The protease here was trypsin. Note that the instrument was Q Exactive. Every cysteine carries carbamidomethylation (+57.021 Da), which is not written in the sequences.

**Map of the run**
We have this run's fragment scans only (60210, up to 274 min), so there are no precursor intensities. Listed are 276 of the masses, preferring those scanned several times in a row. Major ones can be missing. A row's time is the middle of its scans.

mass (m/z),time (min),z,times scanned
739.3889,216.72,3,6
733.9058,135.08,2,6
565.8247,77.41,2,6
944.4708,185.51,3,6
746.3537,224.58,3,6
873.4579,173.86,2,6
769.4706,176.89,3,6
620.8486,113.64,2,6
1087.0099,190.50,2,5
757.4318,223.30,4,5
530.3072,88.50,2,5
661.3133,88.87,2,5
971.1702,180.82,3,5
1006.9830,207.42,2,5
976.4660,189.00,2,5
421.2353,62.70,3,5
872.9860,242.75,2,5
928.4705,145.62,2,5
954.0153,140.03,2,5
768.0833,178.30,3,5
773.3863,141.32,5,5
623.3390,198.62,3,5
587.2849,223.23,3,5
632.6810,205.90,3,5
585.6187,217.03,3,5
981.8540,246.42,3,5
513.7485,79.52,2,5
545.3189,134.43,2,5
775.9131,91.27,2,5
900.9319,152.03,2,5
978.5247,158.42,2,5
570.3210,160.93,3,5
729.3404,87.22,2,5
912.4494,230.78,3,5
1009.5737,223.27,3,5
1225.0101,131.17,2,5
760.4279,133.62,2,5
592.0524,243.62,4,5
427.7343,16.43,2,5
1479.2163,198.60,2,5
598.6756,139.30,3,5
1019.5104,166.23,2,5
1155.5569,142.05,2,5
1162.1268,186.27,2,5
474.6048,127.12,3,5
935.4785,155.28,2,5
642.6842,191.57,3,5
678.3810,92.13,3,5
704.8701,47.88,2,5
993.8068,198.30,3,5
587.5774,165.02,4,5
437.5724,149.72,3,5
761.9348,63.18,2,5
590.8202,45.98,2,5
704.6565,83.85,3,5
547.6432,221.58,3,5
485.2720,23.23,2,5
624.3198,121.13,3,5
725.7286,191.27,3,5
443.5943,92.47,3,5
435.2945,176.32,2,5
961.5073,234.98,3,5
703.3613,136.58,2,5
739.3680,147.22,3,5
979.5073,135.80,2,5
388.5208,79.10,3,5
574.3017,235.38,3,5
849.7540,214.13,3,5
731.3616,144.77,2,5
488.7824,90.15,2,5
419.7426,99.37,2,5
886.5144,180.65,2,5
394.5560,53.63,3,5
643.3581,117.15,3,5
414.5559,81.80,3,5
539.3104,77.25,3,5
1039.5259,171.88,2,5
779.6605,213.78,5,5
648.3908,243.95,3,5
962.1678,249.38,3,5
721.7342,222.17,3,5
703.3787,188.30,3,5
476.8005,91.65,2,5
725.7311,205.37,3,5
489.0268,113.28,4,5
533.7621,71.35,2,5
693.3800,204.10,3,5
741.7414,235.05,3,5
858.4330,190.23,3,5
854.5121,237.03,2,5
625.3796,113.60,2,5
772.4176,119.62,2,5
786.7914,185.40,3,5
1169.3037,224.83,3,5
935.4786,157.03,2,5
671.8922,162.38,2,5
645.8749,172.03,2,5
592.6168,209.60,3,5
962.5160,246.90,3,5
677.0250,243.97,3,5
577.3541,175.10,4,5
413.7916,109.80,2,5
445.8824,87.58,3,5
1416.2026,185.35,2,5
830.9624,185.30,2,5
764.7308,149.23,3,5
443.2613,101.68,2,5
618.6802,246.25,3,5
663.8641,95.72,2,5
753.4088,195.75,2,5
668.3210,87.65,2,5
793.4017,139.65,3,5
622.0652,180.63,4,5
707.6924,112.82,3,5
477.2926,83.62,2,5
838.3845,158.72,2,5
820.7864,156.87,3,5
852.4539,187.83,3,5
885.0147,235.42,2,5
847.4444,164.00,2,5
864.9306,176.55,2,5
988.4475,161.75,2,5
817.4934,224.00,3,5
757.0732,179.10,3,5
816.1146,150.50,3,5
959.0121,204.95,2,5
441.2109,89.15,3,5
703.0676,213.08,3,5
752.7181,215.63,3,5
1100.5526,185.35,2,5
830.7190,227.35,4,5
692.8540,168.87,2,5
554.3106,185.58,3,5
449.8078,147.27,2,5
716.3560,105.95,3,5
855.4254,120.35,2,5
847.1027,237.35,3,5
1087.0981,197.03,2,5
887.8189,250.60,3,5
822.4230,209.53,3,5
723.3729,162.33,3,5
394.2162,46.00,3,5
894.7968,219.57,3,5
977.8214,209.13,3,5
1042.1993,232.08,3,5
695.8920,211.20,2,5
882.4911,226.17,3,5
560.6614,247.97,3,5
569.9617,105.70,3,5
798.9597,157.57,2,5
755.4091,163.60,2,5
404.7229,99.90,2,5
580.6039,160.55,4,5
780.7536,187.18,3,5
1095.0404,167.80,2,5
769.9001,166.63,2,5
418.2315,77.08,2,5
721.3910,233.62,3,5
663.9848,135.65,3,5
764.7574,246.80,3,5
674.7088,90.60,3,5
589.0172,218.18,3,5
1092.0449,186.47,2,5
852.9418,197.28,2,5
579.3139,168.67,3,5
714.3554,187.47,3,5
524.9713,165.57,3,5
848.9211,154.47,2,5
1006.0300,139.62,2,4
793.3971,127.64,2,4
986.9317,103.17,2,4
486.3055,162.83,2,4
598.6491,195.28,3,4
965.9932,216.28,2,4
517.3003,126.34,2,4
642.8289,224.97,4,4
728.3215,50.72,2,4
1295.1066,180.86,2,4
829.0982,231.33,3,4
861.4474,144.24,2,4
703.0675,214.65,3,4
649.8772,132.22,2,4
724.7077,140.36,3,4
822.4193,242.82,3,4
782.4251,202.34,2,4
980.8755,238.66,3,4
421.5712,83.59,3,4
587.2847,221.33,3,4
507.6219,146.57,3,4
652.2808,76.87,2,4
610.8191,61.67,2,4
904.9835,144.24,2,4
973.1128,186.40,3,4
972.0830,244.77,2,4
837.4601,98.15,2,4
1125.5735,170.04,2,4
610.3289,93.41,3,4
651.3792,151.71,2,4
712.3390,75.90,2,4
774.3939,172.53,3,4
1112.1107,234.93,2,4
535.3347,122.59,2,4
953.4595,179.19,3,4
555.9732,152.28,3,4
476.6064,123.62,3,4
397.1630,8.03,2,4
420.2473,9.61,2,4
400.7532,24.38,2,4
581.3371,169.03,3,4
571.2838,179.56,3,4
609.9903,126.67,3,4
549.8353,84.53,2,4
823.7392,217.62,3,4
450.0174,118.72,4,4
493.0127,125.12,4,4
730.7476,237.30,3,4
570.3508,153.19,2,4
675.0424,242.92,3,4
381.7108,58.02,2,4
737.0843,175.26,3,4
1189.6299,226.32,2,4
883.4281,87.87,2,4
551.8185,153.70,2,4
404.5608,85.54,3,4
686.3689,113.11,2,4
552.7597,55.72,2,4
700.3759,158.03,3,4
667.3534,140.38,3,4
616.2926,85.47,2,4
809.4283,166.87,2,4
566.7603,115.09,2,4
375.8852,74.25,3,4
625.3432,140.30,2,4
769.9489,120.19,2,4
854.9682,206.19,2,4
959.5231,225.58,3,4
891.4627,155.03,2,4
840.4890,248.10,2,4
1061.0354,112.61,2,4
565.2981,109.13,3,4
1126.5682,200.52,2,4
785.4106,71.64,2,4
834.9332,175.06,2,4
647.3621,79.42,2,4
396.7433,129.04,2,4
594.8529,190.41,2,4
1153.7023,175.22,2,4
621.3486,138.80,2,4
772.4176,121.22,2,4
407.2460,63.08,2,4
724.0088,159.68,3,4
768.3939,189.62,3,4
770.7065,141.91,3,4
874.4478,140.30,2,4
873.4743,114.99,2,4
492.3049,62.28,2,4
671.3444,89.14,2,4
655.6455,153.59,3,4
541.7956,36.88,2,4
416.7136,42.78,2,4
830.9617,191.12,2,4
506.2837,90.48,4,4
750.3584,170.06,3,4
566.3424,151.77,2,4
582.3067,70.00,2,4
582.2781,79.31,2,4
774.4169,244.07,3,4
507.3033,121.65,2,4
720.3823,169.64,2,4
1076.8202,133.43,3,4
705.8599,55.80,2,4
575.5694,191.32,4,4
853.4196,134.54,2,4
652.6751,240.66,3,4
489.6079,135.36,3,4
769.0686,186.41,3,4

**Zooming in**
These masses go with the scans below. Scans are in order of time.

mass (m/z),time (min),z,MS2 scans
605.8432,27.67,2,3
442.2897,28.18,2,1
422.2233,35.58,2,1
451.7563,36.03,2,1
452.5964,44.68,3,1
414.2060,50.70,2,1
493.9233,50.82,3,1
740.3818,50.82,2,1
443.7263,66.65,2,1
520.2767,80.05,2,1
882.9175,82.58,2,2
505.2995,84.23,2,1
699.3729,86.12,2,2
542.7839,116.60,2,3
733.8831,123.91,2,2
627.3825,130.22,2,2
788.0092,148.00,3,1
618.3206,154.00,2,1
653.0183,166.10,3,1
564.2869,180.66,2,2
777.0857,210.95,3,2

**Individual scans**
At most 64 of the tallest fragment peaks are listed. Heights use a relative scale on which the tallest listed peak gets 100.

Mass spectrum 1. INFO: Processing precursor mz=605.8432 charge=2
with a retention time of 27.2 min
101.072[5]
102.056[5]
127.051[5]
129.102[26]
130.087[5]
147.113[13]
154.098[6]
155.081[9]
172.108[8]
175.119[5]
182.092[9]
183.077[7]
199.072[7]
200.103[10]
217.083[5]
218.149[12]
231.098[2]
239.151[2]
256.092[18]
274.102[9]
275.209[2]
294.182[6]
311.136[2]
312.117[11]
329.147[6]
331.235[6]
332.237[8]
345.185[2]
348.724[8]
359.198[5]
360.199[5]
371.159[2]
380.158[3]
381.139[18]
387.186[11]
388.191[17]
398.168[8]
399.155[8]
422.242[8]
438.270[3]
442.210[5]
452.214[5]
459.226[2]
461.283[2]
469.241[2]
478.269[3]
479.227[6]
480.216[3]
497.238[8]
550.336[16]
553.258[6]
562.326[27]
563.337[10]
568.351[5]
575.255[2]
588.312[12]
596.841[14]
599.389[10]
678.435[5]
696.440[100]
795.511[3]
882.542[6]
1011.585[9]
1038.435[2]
Possible sequences:
1. QAESVPPVQKK, high, 99%
Annotated peaks:
a1 101.072
Imm-E 102.056
y1-H2O 129.102
y1-NH3 130.087
y1 147.113
a2 172.108
b2-H2O 182.092
b2-NH3 183.077
internal ES-H2O 199.072
b2 200.103
internal ES 217.083
y2 275.209
internal VPP 294.182
b3-H2O 311.136
b3-NH3 312.117
b3 329.147
y6 2+ 348.724
internal AESV 387.186
b4-H2O 398.168
b4-NH3 399.155
internal PPVQ 422.242
b5-H2O 497.238
internal PPVQK 550.336
parent-H2O 2+ 596.841
y5 599.389
y6 696.440
y7 795.511
y8 882.542
y9 1011.585

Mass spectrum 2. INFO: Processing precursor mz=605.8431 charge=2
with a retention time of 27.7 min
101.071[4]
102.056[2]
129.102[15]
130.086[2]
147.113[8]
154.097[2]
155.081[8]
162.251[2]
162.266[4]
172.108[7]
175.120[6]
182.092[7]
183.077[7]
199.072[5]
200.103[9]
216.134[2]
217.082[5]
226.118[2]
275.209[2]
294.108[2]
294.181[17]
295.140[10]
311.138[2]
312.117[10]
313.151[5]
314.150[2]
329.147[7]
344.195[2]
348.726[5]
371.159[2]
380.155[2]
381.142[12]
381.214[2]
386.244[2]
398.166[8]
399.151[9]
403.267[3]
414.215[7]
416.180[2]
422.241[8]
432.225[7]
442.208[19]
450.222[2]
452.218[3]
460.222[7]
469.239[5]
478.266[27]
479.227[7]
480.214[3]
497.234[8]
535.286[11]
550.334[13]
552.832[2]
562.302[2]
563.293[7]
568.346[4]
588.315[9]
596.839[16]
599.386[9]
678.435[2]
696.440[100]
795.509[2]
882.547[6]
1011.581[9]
The same precursor as scan 1 and at about the same time. Shared peaks include that scan's y1, y2, y5, y6, y6 2+, y7, y8 and y9.
Possible sequences:
1. QAESVPPVQKK, high, 99%
Annotated peaks:
a1 101.071
Imm-E 102.056
y1-H2O 129.102
y1-NH3 130.086
y1 147.113
a2 172.108
b2-H2O 182.092
b2-NH3 183.077
internal ES-H2O 199.072
b2 200.103
internal ES 217.082
y2 275.209
internal VPP 294.181
b3-H2O 311.138
b3-NH3 312.117
b3 329.147
y6 2+ 348.726
internal SVPP 381.214
y3-NH3 386.244
b4-H2O 398.166
b4-NH3 399.151
y3 403.267
b4 416.180
internal PPVQ 422.241
b5-H2O 497.234
internal PPVQK 550.334
parent-H2O 2+ 596.839
y5 599.386
y6 696.440
y7 795.509
y8 882.547
y9 1011.581

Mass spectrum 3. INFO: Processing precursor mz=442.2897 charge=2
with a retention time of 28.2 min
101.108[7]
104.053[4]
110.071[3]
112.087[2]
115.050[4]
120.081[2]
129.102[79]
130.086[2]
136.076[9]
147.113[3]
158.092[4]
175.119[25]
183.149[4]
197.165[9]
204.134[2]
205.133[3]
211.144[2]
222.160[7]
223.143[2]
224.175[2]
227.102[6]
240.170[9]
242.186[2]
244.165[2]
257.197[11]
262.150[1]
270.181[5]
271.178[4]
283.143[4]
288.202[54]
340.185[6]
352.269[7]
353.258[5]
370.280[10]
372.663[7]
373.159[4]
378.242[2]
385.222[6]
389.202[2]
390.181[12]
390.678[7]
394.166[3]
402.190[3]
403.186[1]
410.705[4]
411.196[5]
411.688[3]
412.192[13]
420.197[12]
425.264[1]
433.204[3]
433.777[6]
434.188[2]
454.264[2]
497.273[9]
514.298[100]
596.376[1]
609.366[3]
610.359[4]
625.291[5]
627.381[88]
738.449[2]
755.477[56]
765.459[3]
Possible sequences:
1. KKLPEIR, high, 99%
Annotated peaks:
a1 101.108
Imm-R-NH3 112.087
y1-NH3 158.092
y1 175.119
internal LP-CO 183.149
internal LP 211.144
internal PE 227.102
b2-NH3 240.170
internal KL 242.186
b2 257.197
y2-NH3 271.178
y2 288.202
internal LPE 340.185
b3-H2O 352.269
b3-NH3 353.258
b3 370.280
y6 2+ 378.242
parent-NH3 2+ 433.777
y4-NH3 497.273
y4 514.298
b5 596.376
y5-H2O 609.366
y5-NH3 610.359
y5 627.381
y6-NH3 738.449
y6 755.477

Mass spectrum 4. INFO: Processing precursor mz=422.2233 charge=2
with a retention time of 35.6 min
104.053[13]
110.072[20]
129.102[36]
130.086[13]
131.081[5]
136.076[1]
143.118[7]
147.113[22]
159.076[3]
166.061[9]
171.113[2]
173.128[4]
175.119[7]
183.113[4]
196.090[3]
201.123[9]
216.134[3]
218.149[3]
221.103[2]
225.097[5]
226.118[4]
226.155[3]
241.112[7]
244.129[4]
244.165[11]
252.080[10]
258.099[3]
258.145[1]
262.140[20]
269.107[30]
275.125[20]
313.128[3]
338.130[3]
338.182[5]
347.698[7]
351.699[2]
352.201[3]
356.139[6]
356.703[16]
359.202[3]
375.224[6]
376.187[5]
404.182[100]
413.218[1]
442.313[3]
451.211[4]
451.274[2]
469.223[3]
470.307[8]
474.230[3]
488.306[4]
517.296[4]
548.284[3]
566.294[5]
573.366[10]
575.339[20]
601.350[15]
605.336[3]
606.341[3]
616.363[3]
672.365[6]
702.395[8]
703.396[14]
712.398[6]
Possible sequences:
1. MHSLIDK, high, 99%
Annotated peaks:
Imm-M 104.053
Imm-H 110.072
y1-H2O 129.102
y1-NH3 130.086
y1 147.113
a2 241.112
y2-H2O 244.129
y2 262.140
b2 269.107
b3-H2O 338.130
internal HSL 338.182
y6-H2O 2+ 347.698
b3 356.139
y6 2+ 356.703
y3 375.224
parent-H2O 2+ 413.218
b4-H2O 451.211
b4 469.223
y4 488.306
y5 575.339
y6 712.398

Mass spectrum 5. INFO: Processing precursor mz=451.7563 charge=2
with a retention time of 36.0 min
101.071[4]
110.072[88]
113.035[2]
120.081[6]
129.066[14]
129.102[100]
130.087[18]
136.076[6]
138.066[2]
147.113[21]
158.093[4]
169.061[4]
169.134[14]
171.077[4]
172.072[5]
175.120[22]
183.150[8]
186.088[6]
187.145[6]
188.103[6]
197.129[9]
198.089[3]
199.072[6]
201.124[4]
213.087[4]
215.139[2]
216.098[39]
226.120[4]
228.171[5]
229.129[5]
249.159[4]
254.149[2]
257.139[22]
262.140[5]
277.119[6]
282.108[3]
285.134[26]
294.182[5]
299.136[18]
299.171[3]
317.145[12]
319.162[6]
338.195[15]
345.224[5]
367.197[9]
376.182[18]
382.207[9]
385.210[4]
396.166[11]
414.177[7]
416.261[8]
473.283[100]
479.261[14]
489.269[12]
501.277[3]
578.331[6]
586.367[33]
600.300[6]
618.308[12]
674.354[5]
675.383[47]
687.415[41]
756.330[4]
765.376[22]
Possible sequences:
1. TNTIGAVAR, high, 99%
Annotated peaks:
y1-NH3 158.093
y1 175.120
a2 188.103
b2-H2O 198.089
b2-NH3 199.072
b2 216.098
y2-NH3 229.129
b3-H2O 299.136
internal GAVA 299.171
b3 317.145
y3 345.224
y4 416.261
y5 473.283
y6 586.367
y7 687.415

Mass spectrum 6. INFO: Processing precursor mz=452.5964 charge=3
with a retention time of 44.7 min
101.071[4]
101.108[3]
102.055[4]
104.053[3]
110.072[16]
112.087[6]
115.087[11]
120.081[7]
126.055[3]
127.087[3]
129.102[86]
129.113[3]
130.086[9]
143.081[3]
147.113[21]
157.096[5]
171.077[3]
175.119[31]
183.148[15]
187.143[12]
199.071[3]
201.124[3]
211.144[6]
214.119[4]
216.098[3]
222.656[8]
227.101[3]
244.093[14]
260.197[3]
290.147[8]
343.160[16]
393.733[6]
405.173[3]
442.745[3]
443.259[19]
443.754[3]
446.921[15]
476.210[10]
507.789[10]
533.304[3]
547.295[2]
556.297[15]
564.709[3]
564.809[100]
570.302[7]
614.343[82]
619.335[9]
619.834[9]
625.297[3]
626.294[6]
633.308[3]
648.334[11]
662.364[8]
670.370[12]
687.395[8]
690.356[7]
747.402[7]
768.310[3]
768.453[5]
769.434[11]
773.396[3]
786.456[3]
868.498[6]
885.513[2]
Possible sequences:
1. KVNEVVNEIRR, high, 99%
Annotated peaks:
a1 101.108
Imm-E 102.055
Imm-R-NH3 112.087
Imm-R 129.113
y1 175.119
b2-NH3 211.144
internal VN 214.119
internal NE-CO 216.098
y3 2+ 222.656
internal NE 244.093
internal VNE 343.160
y6 2+ 393.733
y7 2+ 443.259
parent-NH3 3+ 446.921
y8 2+ 507.789
y9-NH3 2+ 556.297
y9 2+ 564.809
y10 2+ 614.343
y5-NH3 670.370
y5 687.395
y6-H2O 768.453
y6-NH3 769.434
y6 786.456
y7-NH3 868.498
y7 885.513

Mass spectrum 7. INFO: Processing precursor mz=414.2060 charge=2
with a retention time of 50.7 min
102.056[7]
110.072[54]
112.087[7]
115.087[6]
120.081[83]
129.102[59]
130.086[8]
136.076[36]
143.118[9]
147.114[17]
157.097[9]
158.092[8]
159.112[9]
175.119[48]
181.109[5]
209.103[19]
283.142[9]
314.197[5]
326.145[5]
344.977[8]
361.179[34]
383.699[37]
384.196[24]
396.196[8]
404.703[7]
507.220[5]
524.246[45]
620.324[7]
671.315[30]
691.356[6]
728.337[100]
Possible sequences:
1. VGFYGER, high, 98%
Annotated peaks:
Imm-E 102.056
Imm-R-NH3 112.087
Imm-F 120.081
a2 129.102
Imm-Y 136.076
b2 157.097
y1-NH3 158.092
y1 175.119
y3 361.179
y4-NH3 507.220
b5 524.246
y5 671.315
y6 728.337

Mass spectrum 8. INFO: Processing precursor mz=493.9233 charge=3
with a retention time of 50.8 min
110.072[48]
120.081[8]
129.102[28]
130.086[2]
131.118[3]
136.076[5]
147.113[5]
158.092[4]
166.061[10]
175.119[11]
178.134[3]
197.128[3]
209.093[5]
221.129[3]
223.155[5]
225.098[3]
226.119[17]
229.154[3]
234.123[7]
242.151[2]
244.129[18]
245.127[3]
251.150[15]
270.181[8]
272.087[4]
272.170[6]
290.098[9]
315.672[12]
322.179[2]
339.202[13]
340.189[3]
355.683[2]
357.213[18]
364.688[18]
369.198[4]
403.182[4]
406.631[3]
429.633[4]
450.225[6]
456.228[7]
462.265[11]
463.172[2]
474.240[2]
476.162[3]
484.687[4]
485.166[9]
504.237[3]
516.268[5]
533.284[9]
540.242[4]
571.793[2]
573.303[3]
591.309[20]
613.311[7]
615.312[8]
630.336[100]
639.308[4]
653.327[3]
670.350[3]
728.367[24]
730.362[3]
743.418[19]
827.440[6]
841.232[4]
Possible sequences:
1. LHSSDLVHETVSR, high, 99%
Annotated peaks:
Imm-H 110.072
y1-NH3 158.092
y1 175.119
a2 223.155
y2-NH3 245.127
b2 251.150
internal SSD-H2O 272.087
internal SSD 290.098
y6-H2O 2+ 355.683
y6 2+ 364.688
internal SSDL 403.182
y12 3+ 456.228
y4 462.265
b5 540.242
y10 2+ 571.793
y5-H2O 573.303
y5 591.309
y11 2+ 615.312
b6 653.327
y6 728.367
y7 827.440

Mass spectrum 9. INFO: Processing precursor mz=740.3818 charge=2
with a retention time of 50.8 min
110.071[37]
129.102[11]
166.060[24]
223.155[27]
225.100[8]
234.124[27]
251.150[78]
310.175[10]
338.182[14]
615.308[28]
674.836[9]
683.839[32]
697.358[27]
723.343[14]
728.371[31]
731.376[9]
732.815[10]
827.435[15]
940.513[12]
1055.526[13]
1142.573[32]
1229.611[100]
Same neutral mass as scan 8, in a different charge state and at about the same time. The peaks in common include scan 8's b2, y6, y7 and y11 2+.
Possible sequences:
1. LHSSDLVHETVSR, high, 99%
Annotated peaks:
Imm-H 110.071
a2 223.155
internal HS 225.100
b2 251.150
b3 338.182
y11 2+ 615.308
y12-H2O 2+ 674.836
y12 2+ 683.839
y6 728.371
parent-H2O 2+ 731.376
y7 827.435
y8 940.513
y10 1142.573
y11 1229.611

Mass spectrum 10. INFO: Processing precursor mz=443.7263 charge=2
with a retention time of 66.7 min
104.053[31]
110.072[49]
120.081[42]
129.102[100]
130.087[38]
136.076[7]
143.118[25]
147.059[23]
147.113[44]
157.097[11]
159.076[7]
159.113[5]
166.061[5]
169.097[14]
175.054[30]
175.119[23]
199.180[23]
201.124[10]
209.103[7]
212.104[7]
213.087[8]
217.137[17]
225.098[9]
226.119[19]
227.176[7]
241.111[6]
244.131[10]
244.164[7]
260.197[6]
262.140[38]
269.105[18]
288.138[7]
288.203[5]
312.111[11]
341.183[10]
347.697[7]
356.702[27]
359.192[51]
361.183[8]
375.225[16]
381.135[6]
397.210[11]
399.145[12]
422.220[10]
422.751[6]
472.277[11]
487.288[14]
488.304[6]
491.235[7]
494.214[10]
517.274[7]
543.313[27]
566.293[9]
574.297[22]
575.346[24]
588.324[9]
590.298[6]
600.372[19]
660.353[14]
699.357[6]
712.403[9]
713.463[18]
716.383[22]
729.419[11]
Relative to scan 4, the neutral mass is about 43.01 Da heavier. The peaks in common include that scan's y1, y2, y3, y4, y5, y6 and y6 2+. Shifted by that mass: that scan's b2 to 312.111, b3 to 399.145.
Possible sequences:
1. (carb)-MHSLIDK, fairly high, 90%
Annotated peaks:
Imm-M 104.053
Imm-H 110.072
y1-H2O 129.102
y1-NH3 130.087
a1 147.059
y1 147.113
b1 175.054
y2-H2O 244.131
y2 262.140
b2 312.111
y6-H2O 2+ 347.697
y6 2+ 356.702
y3 375.225
b3-H2O 381.135
b3 399.145
y4 488.304
b4-H2O 494.214
y5 575.346
y6 712.403

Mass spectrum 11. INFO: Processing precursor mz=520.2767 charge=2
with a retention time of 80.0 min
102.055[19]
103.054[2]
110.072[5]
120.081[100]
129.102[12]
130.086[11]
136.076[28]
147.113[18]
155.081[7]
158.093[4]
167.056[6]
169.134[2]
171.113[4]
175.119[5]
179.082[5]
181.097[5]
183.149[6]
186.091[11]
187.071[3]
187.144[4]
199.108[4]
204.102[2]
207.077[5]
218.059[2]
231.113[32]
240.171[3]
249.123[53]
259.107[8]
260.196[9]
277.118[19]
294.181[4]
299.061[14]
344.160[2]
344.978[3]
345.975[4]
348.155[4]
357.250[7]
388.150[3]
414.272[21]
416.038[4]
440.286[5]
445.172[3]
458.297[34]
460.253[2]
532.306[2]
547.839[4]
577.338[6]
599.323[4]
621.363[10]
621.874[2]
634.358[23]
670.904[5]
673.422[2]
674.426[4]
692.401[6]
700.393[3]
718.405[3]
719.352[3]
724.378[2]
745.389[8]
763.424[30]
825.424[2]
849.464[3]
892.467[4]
Possible sequences:
1. FEAAYPTIK, high, 99%
Annotated peaks:
Imm-E 102.055
Imm-F 120.081
y1-H2O 129.102
y1-NH3 130.086
Imm-Y 136.076
y1 147.113
internal PT-CO 171.113
internal PT-H2O 181.097
internal PT 199.108
a2 249.123
b2-H2O 259.107
y2 260.196
b2 277.118
b3 348.155
y4-H2O 440.286
y4 458.297
y5 621.363
y6 692.401

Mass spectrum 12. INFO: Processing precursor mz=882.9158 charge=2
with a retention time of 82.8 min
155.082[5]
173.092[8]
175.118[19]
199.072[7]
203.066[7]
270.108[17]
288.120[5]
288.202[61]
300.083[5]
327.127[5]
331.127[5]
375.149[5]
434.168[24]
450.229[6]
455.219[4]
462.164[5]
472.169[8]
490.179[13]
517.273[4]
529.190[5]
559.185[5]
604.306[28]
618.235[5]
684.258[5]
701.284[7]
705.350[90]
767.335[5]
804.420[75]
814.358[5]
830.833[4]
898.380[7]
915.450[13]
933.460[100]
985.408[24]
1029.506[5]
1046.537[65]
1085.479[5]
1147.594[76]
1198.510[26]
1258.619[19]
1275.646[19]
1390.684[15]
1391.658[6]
Possible sequences:
1. ATDSDQTLEVTSNDLR, high, 99%
Annotated peaks:
b2-H2O 155.082
b2 173.092
y1 175.118
internal DS 203.066
b3-H2O 270.108
b3 288.120
y2 288.202
internal SDQ 331.127
b4 375.149
b5-H2O 472.169
b5 490.179
y4 517.273
y5 604.306
b6 618.235
y6 705.350
y7 804.420
b8-H2O 814.358
y8-H2O 915.450
y8 933.460
y9-NH3 1029.506
y9 1046.537
y10 1147.594
y11-NH3 1258.619
y11 1275.646
y12 1390.684

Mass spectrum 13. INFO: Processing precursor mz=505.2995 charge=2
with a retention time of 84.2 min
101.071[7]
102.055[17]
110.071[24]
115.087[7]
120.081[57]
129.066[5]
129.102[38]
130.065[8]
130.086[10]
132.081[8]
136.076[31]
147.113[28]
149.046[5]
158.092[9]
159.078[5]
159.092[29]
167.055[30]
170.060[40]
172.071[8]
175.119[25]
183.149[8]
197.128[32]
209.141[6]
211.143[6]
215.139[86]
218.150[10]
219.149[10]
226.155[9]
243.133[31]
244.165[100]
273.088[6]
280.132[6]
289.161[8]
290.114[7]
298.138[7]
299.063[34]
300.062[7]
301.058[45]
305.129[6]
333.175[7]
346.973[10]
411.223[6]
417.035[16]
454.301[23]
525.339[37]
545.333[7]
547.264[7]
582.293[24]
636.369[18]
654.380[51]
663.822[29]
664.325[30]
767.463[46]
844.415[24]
Possible sequences:
1. EIIEAPLPK, high, 98%
Annotated peaks:
a1 102.055
y1-H2O 129.102
y1-NH3 130.086
y1 147.113
a2 215.139
y2-H2O 226.155
b2 243.133
y2 244.165
internal EAP 298.138
internal IEAP 411.223
y4 454.301
y5 525.339
y6-H2O 636.369
y6 654.380
y7 767.463

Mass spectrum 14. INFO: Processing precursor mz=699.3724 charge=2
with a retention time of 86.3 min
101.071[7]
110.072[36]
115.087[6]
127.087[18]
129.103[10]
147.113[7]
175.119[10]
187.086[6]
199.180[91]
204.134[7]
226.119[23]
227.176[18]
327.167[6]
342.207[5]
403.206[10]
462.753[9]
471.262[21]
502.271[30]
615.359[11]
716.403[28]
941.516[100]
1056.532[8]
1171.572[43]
Possible sequences: unassigned

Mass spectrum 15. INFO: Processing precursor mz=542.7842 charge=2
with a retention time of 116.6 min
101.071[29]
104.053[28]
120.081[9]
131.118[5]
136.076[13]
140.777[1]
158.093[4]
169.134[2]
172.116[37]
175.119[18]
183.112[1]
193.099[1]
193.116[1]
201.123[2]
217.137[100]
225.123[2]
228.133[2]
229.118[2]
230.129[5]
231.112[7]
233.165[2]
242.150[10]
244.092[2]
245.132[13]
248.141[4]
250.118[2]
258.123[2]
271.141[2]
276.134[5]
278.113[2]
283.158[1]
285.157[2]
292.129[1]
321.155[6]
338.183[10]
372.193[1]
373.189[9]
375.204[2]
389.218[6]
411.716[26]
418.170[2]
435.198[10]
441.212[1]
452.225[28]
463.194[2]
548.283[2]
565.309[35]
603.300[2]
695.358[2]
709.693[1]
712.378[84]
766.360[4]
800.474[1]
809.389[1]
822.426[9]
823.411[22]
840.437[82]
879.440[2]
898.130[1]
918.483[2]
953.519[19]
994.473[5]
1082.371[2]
Possible sequences:
1. MLQFINYR, high, 99%
Annotated peaks:
Imm-Q 101.071
Imm-M 104.053
Imm-F 120.081
Imm-Y 136.076
y1-NH3 158.093
y1 175.119
a2 217.137
internal IN 228.133
internal LQ 242.150
b2 245.132
internal QF-CO 248.141
internal NY-CO 250.118
internal QF 276.134
internal NY 278.113
y4 2+ 283.158
y2-NH3 321.155
y2 338.183
b3 373.189
internal FIN 375.204
internal LQF 389.218
y3-NH3 435.198
y3 452.225
y4-NH3 548.283
y4 565.309
y5 712.378
y6-NH3 823.411
y6 840.437
y7 953.519

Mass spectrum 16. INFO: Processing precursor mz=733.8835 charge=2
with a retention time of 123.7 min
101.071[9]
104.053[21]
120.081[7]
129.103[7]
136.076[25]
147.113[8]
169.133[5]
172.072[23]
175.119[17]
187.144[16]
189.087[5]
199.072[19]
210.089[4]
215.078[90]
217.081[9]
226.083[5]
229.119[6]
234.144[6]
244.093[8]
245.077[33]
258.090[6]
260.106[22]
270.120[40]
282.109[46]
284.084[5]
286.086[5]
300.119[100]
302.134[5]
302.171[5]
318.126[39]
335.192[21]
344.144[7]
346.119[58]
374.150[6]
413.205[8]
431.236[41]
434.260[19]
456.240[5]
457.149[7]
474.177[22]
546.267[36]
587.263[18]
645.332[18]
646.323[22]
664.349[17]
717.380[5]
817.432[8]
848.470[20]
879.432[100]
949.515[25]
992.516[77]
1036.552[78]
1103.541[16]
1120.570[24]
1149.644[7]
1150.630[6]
Possible sequences:
1. DTTISTLATEVTSK, high, 99%
Annotated peaks:
y1-H2O 129.103
y1 147.113
a2 189.087
b2-H2O 199.072
b2 217.081
y2 234.144
b3-H2O 300.119
internal ATE 302.134
internal TIS 302.171
b3 318.126
y3 335.192
b4-H2O 413.205
y4 434.260
y6 664.349
y7-H2O 717.380
y8 848.470
y9 949.515
y10 1036.552
y11 1149.644

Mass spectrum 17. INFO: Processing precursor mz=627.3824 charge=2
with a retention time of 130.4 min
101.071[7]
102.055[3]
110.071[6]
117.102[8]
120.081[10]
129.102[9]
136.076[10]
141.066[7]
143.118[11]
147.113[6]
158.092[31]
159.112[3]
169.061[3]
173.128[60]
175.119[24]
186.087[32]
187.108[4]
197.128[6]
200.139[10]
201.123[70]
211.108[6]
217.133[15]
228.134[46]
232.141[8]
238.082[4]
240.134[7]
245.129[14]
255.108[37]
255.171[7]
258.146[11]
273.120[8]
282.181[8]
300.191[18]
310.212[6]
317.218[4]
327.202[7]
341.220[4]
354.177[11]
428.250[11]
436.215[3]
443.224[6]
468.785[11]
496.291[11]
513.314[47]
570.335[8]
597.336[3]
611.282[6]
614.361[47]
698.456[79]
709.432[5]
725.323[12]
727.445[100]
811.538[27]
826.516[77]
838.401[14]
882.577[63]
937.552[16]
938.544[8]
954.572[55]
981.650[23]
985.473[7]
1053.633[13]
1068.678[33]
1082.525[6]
Possible sequences:
1. NASVALPVILTR, high, 99%
Annotated peaks:
a2 158.092
b2-NH3 169.061
y1 175.119
b2 186.087
internal ASV-H2O 240.134
b3-H2O 255.108
internal ASV 258.146
b3 273.120
internal ALP 282.181
internal LPV 310.212
y6-NH3 2+ 341.220
b4-H2O 354.177
b5 443.224
y6 698.456
y7 811.538
y8 882.577
y9 981.650
y10 1068.678

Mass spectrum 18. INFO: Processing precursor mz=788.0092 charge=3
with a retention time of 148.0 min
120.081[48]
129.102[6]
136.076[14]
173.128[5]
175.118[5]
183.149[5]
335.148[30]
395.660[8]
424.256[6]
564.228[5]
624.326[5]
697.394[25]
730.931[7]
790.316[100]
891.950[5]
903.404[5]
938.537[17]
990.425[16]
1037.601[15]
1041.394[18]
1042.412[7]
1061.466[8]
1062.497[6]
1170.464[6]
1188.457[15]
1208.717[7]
Possible sequences:
1. TGATTESYDDFLASLPENDCR, fairly high, 90%
Annotated peaks:
Imm-F 120.081
Imm-Y 136.076
y1 175.118
y2 335.148
y6 2+ 395.660
y4 564.228
y6 790.316
y7 903.404
y8 990.425
b10 1041.394
y9 1061.466
b11-H2O 1170.464
b11 1188.457

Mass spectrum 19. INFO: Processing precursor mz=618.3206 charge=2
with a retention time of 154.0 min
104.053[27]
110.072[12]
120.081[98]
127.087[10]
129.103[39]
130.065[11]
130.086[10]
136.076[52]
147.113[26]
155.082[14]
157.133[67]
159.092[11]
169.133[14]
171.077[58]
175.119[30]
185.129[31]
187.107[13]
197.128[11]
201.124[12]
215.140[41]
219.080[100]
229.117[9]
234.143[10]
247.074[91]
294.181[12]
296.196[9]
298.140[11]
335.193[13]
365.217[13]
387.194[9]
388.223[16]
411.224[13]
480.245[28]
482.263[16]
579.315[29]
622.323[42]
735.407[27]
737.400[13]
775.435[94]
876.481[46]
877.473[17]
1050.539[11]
Possible sequences:
1. DMITPVVDAFK, high, 99%
Annotated peaks:
Imm-M 104.053
Imm-F 120.081
y1-H2O 129.103
y1-NH3 130.086
y1 147.113
internal PV-CO 169.133
internal PV 197.128
internal IT 215.140
a2 219.080
b2 247.074
y2 294.181
internal PVV 296.196
y3 365.217
y7 2+ 388.223
internal PVVD 411.224
y4 480.245
internal PVVDA 482.263
y5 579.315
y7 775.435
y8 876.481

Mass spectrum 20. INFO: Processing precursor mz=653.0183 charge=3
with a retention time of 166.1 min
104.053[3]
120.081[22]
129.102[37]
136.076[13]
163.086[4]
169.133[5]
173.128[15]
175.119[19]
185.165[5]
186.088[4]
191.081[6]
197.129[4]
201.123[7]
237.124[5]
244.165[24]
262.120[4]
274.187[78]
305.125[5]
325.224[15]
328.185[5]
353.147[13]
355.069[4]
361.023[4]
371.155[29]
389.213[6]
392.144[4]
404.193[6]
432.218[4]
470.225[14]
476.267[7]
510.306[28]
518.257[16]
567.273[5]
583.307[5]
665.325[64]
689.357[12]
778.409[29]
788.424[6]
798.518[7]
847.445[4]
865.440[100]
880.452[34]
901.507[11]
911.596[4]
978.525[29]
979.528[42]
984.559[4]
Possible sequences:
1. GQKPVPGTDVISLFEDVR, high, 99%
Annotated peaks:
Imm-F 120.081
internal PV-CO 169.133
internal IS-CO 173.128
y1 175.119
b2 186.088
internal PV 197.129
internal IS 201.123
y2 274.187
internal KPV 325.224
internal DVI 328.185
internal PGTD 371.155
y3 389.213
internal FED 392.144
b9-NH3 2+ 432.218
internal PGTDV 470.225
b5 510.306
y4 518.257
internal PVPGTD 567.273
internal PGTDVI 583.307
y5 665.325
y6 778.409
y7 865.440
b9 880.452
y8 978.525
b10 979.528

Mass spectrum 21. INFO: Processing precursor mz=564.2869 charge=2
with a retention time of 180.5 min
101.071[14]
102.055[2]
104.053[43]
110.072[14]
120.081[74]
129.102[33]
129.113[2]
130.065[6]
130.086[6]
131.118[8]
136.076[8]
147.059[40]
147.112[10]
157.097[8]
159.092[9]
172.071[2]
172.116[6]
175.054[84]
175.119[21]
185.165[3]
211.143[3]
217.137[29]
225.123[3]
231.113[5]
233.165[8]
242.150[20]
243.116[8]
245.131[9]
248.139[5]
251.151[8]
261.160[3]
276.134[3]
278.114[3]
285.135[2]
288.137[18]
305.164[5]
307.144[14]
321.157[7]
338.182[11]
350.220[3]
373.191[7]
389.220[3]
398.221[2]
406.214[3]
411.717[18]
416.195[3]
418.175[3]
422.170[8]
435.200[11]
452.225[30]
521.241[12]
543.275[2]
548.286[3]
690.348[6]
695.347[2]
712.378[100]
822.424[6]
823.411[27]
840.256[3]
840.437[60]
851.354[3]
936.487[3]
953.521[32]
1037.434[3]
Compared with scan 15, this peptide measures about 43.01 Da heavier. Recurring here: scan 15's y1, y2, y3, y5, y6 and y7. Moved by the same mass: that scan's b2 to 288.137, b3 to 416.195.
Possible sequences:
1. (carb)-MLQFINYR, fairly high, 90%
Annotated peaks:
Imm-Q 101.071
Imm-M 104.053
Imm-F 120.081
Imm-R 129.113
Imm-Y 136.076
a1 147.059
b1 175.054
y1 175.119
internal FI-CO 233.165
internal LQ 242.150
internal QF-CO 248.139
internal FI 261.160
internal QF 276.134
internal NY 278.114
b2 288.137
y2-NH3 321.157
y2 338.182
internal LQF 389.220
b3 416.195
y3-NH3 435.200
y3 452.225
y4-NH3 548.286
y5-NH3 695.347
y5 712.378
y6-NH3 823.411
y6 840.437
y7-NH3 936.487
y7 953.521

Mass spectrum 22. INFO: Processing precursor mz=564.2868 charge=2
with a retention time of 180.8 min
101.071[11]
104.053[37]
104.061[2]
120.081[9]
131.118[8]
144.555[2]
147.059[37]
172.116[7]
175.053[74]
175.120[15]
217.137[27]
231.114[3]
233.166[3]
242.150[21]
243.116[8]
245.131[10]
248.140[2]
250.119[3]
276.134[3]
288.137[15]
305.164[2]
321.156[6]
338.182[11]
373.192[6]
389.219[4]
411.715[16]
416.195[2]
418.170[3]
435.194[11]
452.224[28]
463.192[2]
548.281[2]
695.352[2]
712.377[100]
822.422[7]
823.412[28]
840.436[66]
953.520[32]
The same precursor as scan 21 and at about the same time. The peaks in common include that scan's b2, b3, y1, y2, y3, y5, y6 and y7.
Possible sequences:
1. (carb)-MLQFINYR, fairly high, 90%
Annotated peaks:
Imm-Q 101.071
Imm-M 104.053
Imm-F 120.081
a1 147.059
b1 175.053
y1 175.120
internal LQ 242.150
internal QF-CO 248.140
internal QF 276.134
b2 288.137
y2-NH3 321.156
y2 338.182
internal LQF 389.219
b3 416.195
y3-NH3 435.194
y3 452.224
y4-NH3 548.281
y5-NH3 695.352
y5 712.377
y6-NH3 823.412
y6 840.436
y7 953.520

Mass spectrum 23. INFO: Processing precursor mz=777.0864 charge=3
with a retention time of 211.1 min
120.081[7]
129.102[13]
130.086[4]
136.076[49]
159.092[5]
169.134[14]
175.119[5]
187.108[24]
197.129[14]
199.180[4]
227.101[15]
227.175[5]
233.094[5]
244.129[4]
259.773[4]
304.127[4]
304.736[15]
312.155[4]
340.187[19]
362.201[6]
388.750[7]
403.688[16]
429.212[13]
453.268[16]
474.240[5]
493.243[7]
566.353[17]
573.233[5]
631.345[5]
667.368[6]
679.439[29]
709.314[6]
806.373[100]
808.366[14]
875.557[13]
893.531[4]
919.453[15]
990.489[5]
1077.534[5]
Possible sequences:
1. DVPELIILPVYSALPSEMQSK, high, 99%
Annotated peaks:
y1-H2O 129.102
y1-NH3 130.086
Imm-Y 136.076
internal VP-CO 169.134
a2 187.108
internal VP 197.129
internal LI-CO 199.180
internal PE 227.101
internal LI 227.175
b3 312.155
internal PEL 340.187
y3 362.201
y7 2+ 403.688
internal PELI 453.268
y4 493.243
internal PELII 566.353
internal PSEMQ 573.233
internal PVYSAL 631.345
b6 667.368
internal PELIIL 679.439
y6 709.314
y7 806.373
b8 893.531
y8 919.453
y9 990.489

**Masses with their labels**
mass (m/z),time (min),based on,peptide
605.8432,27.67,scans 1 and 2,QAESVPPVQKK
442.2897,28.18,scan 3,KKLPEIR
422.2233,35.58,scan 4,MHSLIDK
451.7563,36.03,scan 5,TNTIGAVAR
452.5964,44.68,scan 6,KVNEVVNEIRR
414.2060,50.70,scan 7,VGFYGER
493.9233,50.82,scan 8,LHSSDLVHETVSR
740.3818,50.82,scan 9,LHSSDLVHETVSR
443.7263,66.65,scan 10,(carb)-MHSLIDK
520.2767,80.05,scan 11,FEAAYPTIK
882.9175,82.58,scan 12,ATDSDQTLEVTSNDLR
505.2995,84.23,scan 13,EIIEAPLPK
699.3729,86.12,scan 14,no label
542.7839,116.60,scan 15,MLQFINYR
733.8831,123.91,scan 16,DTTISTLATEVTSK
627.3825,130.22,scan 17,NASVALPVILTR
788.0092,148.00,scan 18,TGATTESYDDFLASLPENDCR
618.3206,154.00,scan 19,DMITPVVDAFK
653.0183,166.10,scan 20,GQKPVPGTDVISLFEDVR
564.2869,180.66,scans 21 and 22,(carb)-MLQFINYR
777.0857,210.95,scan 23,DVPELIILPVYSALPSEMQSK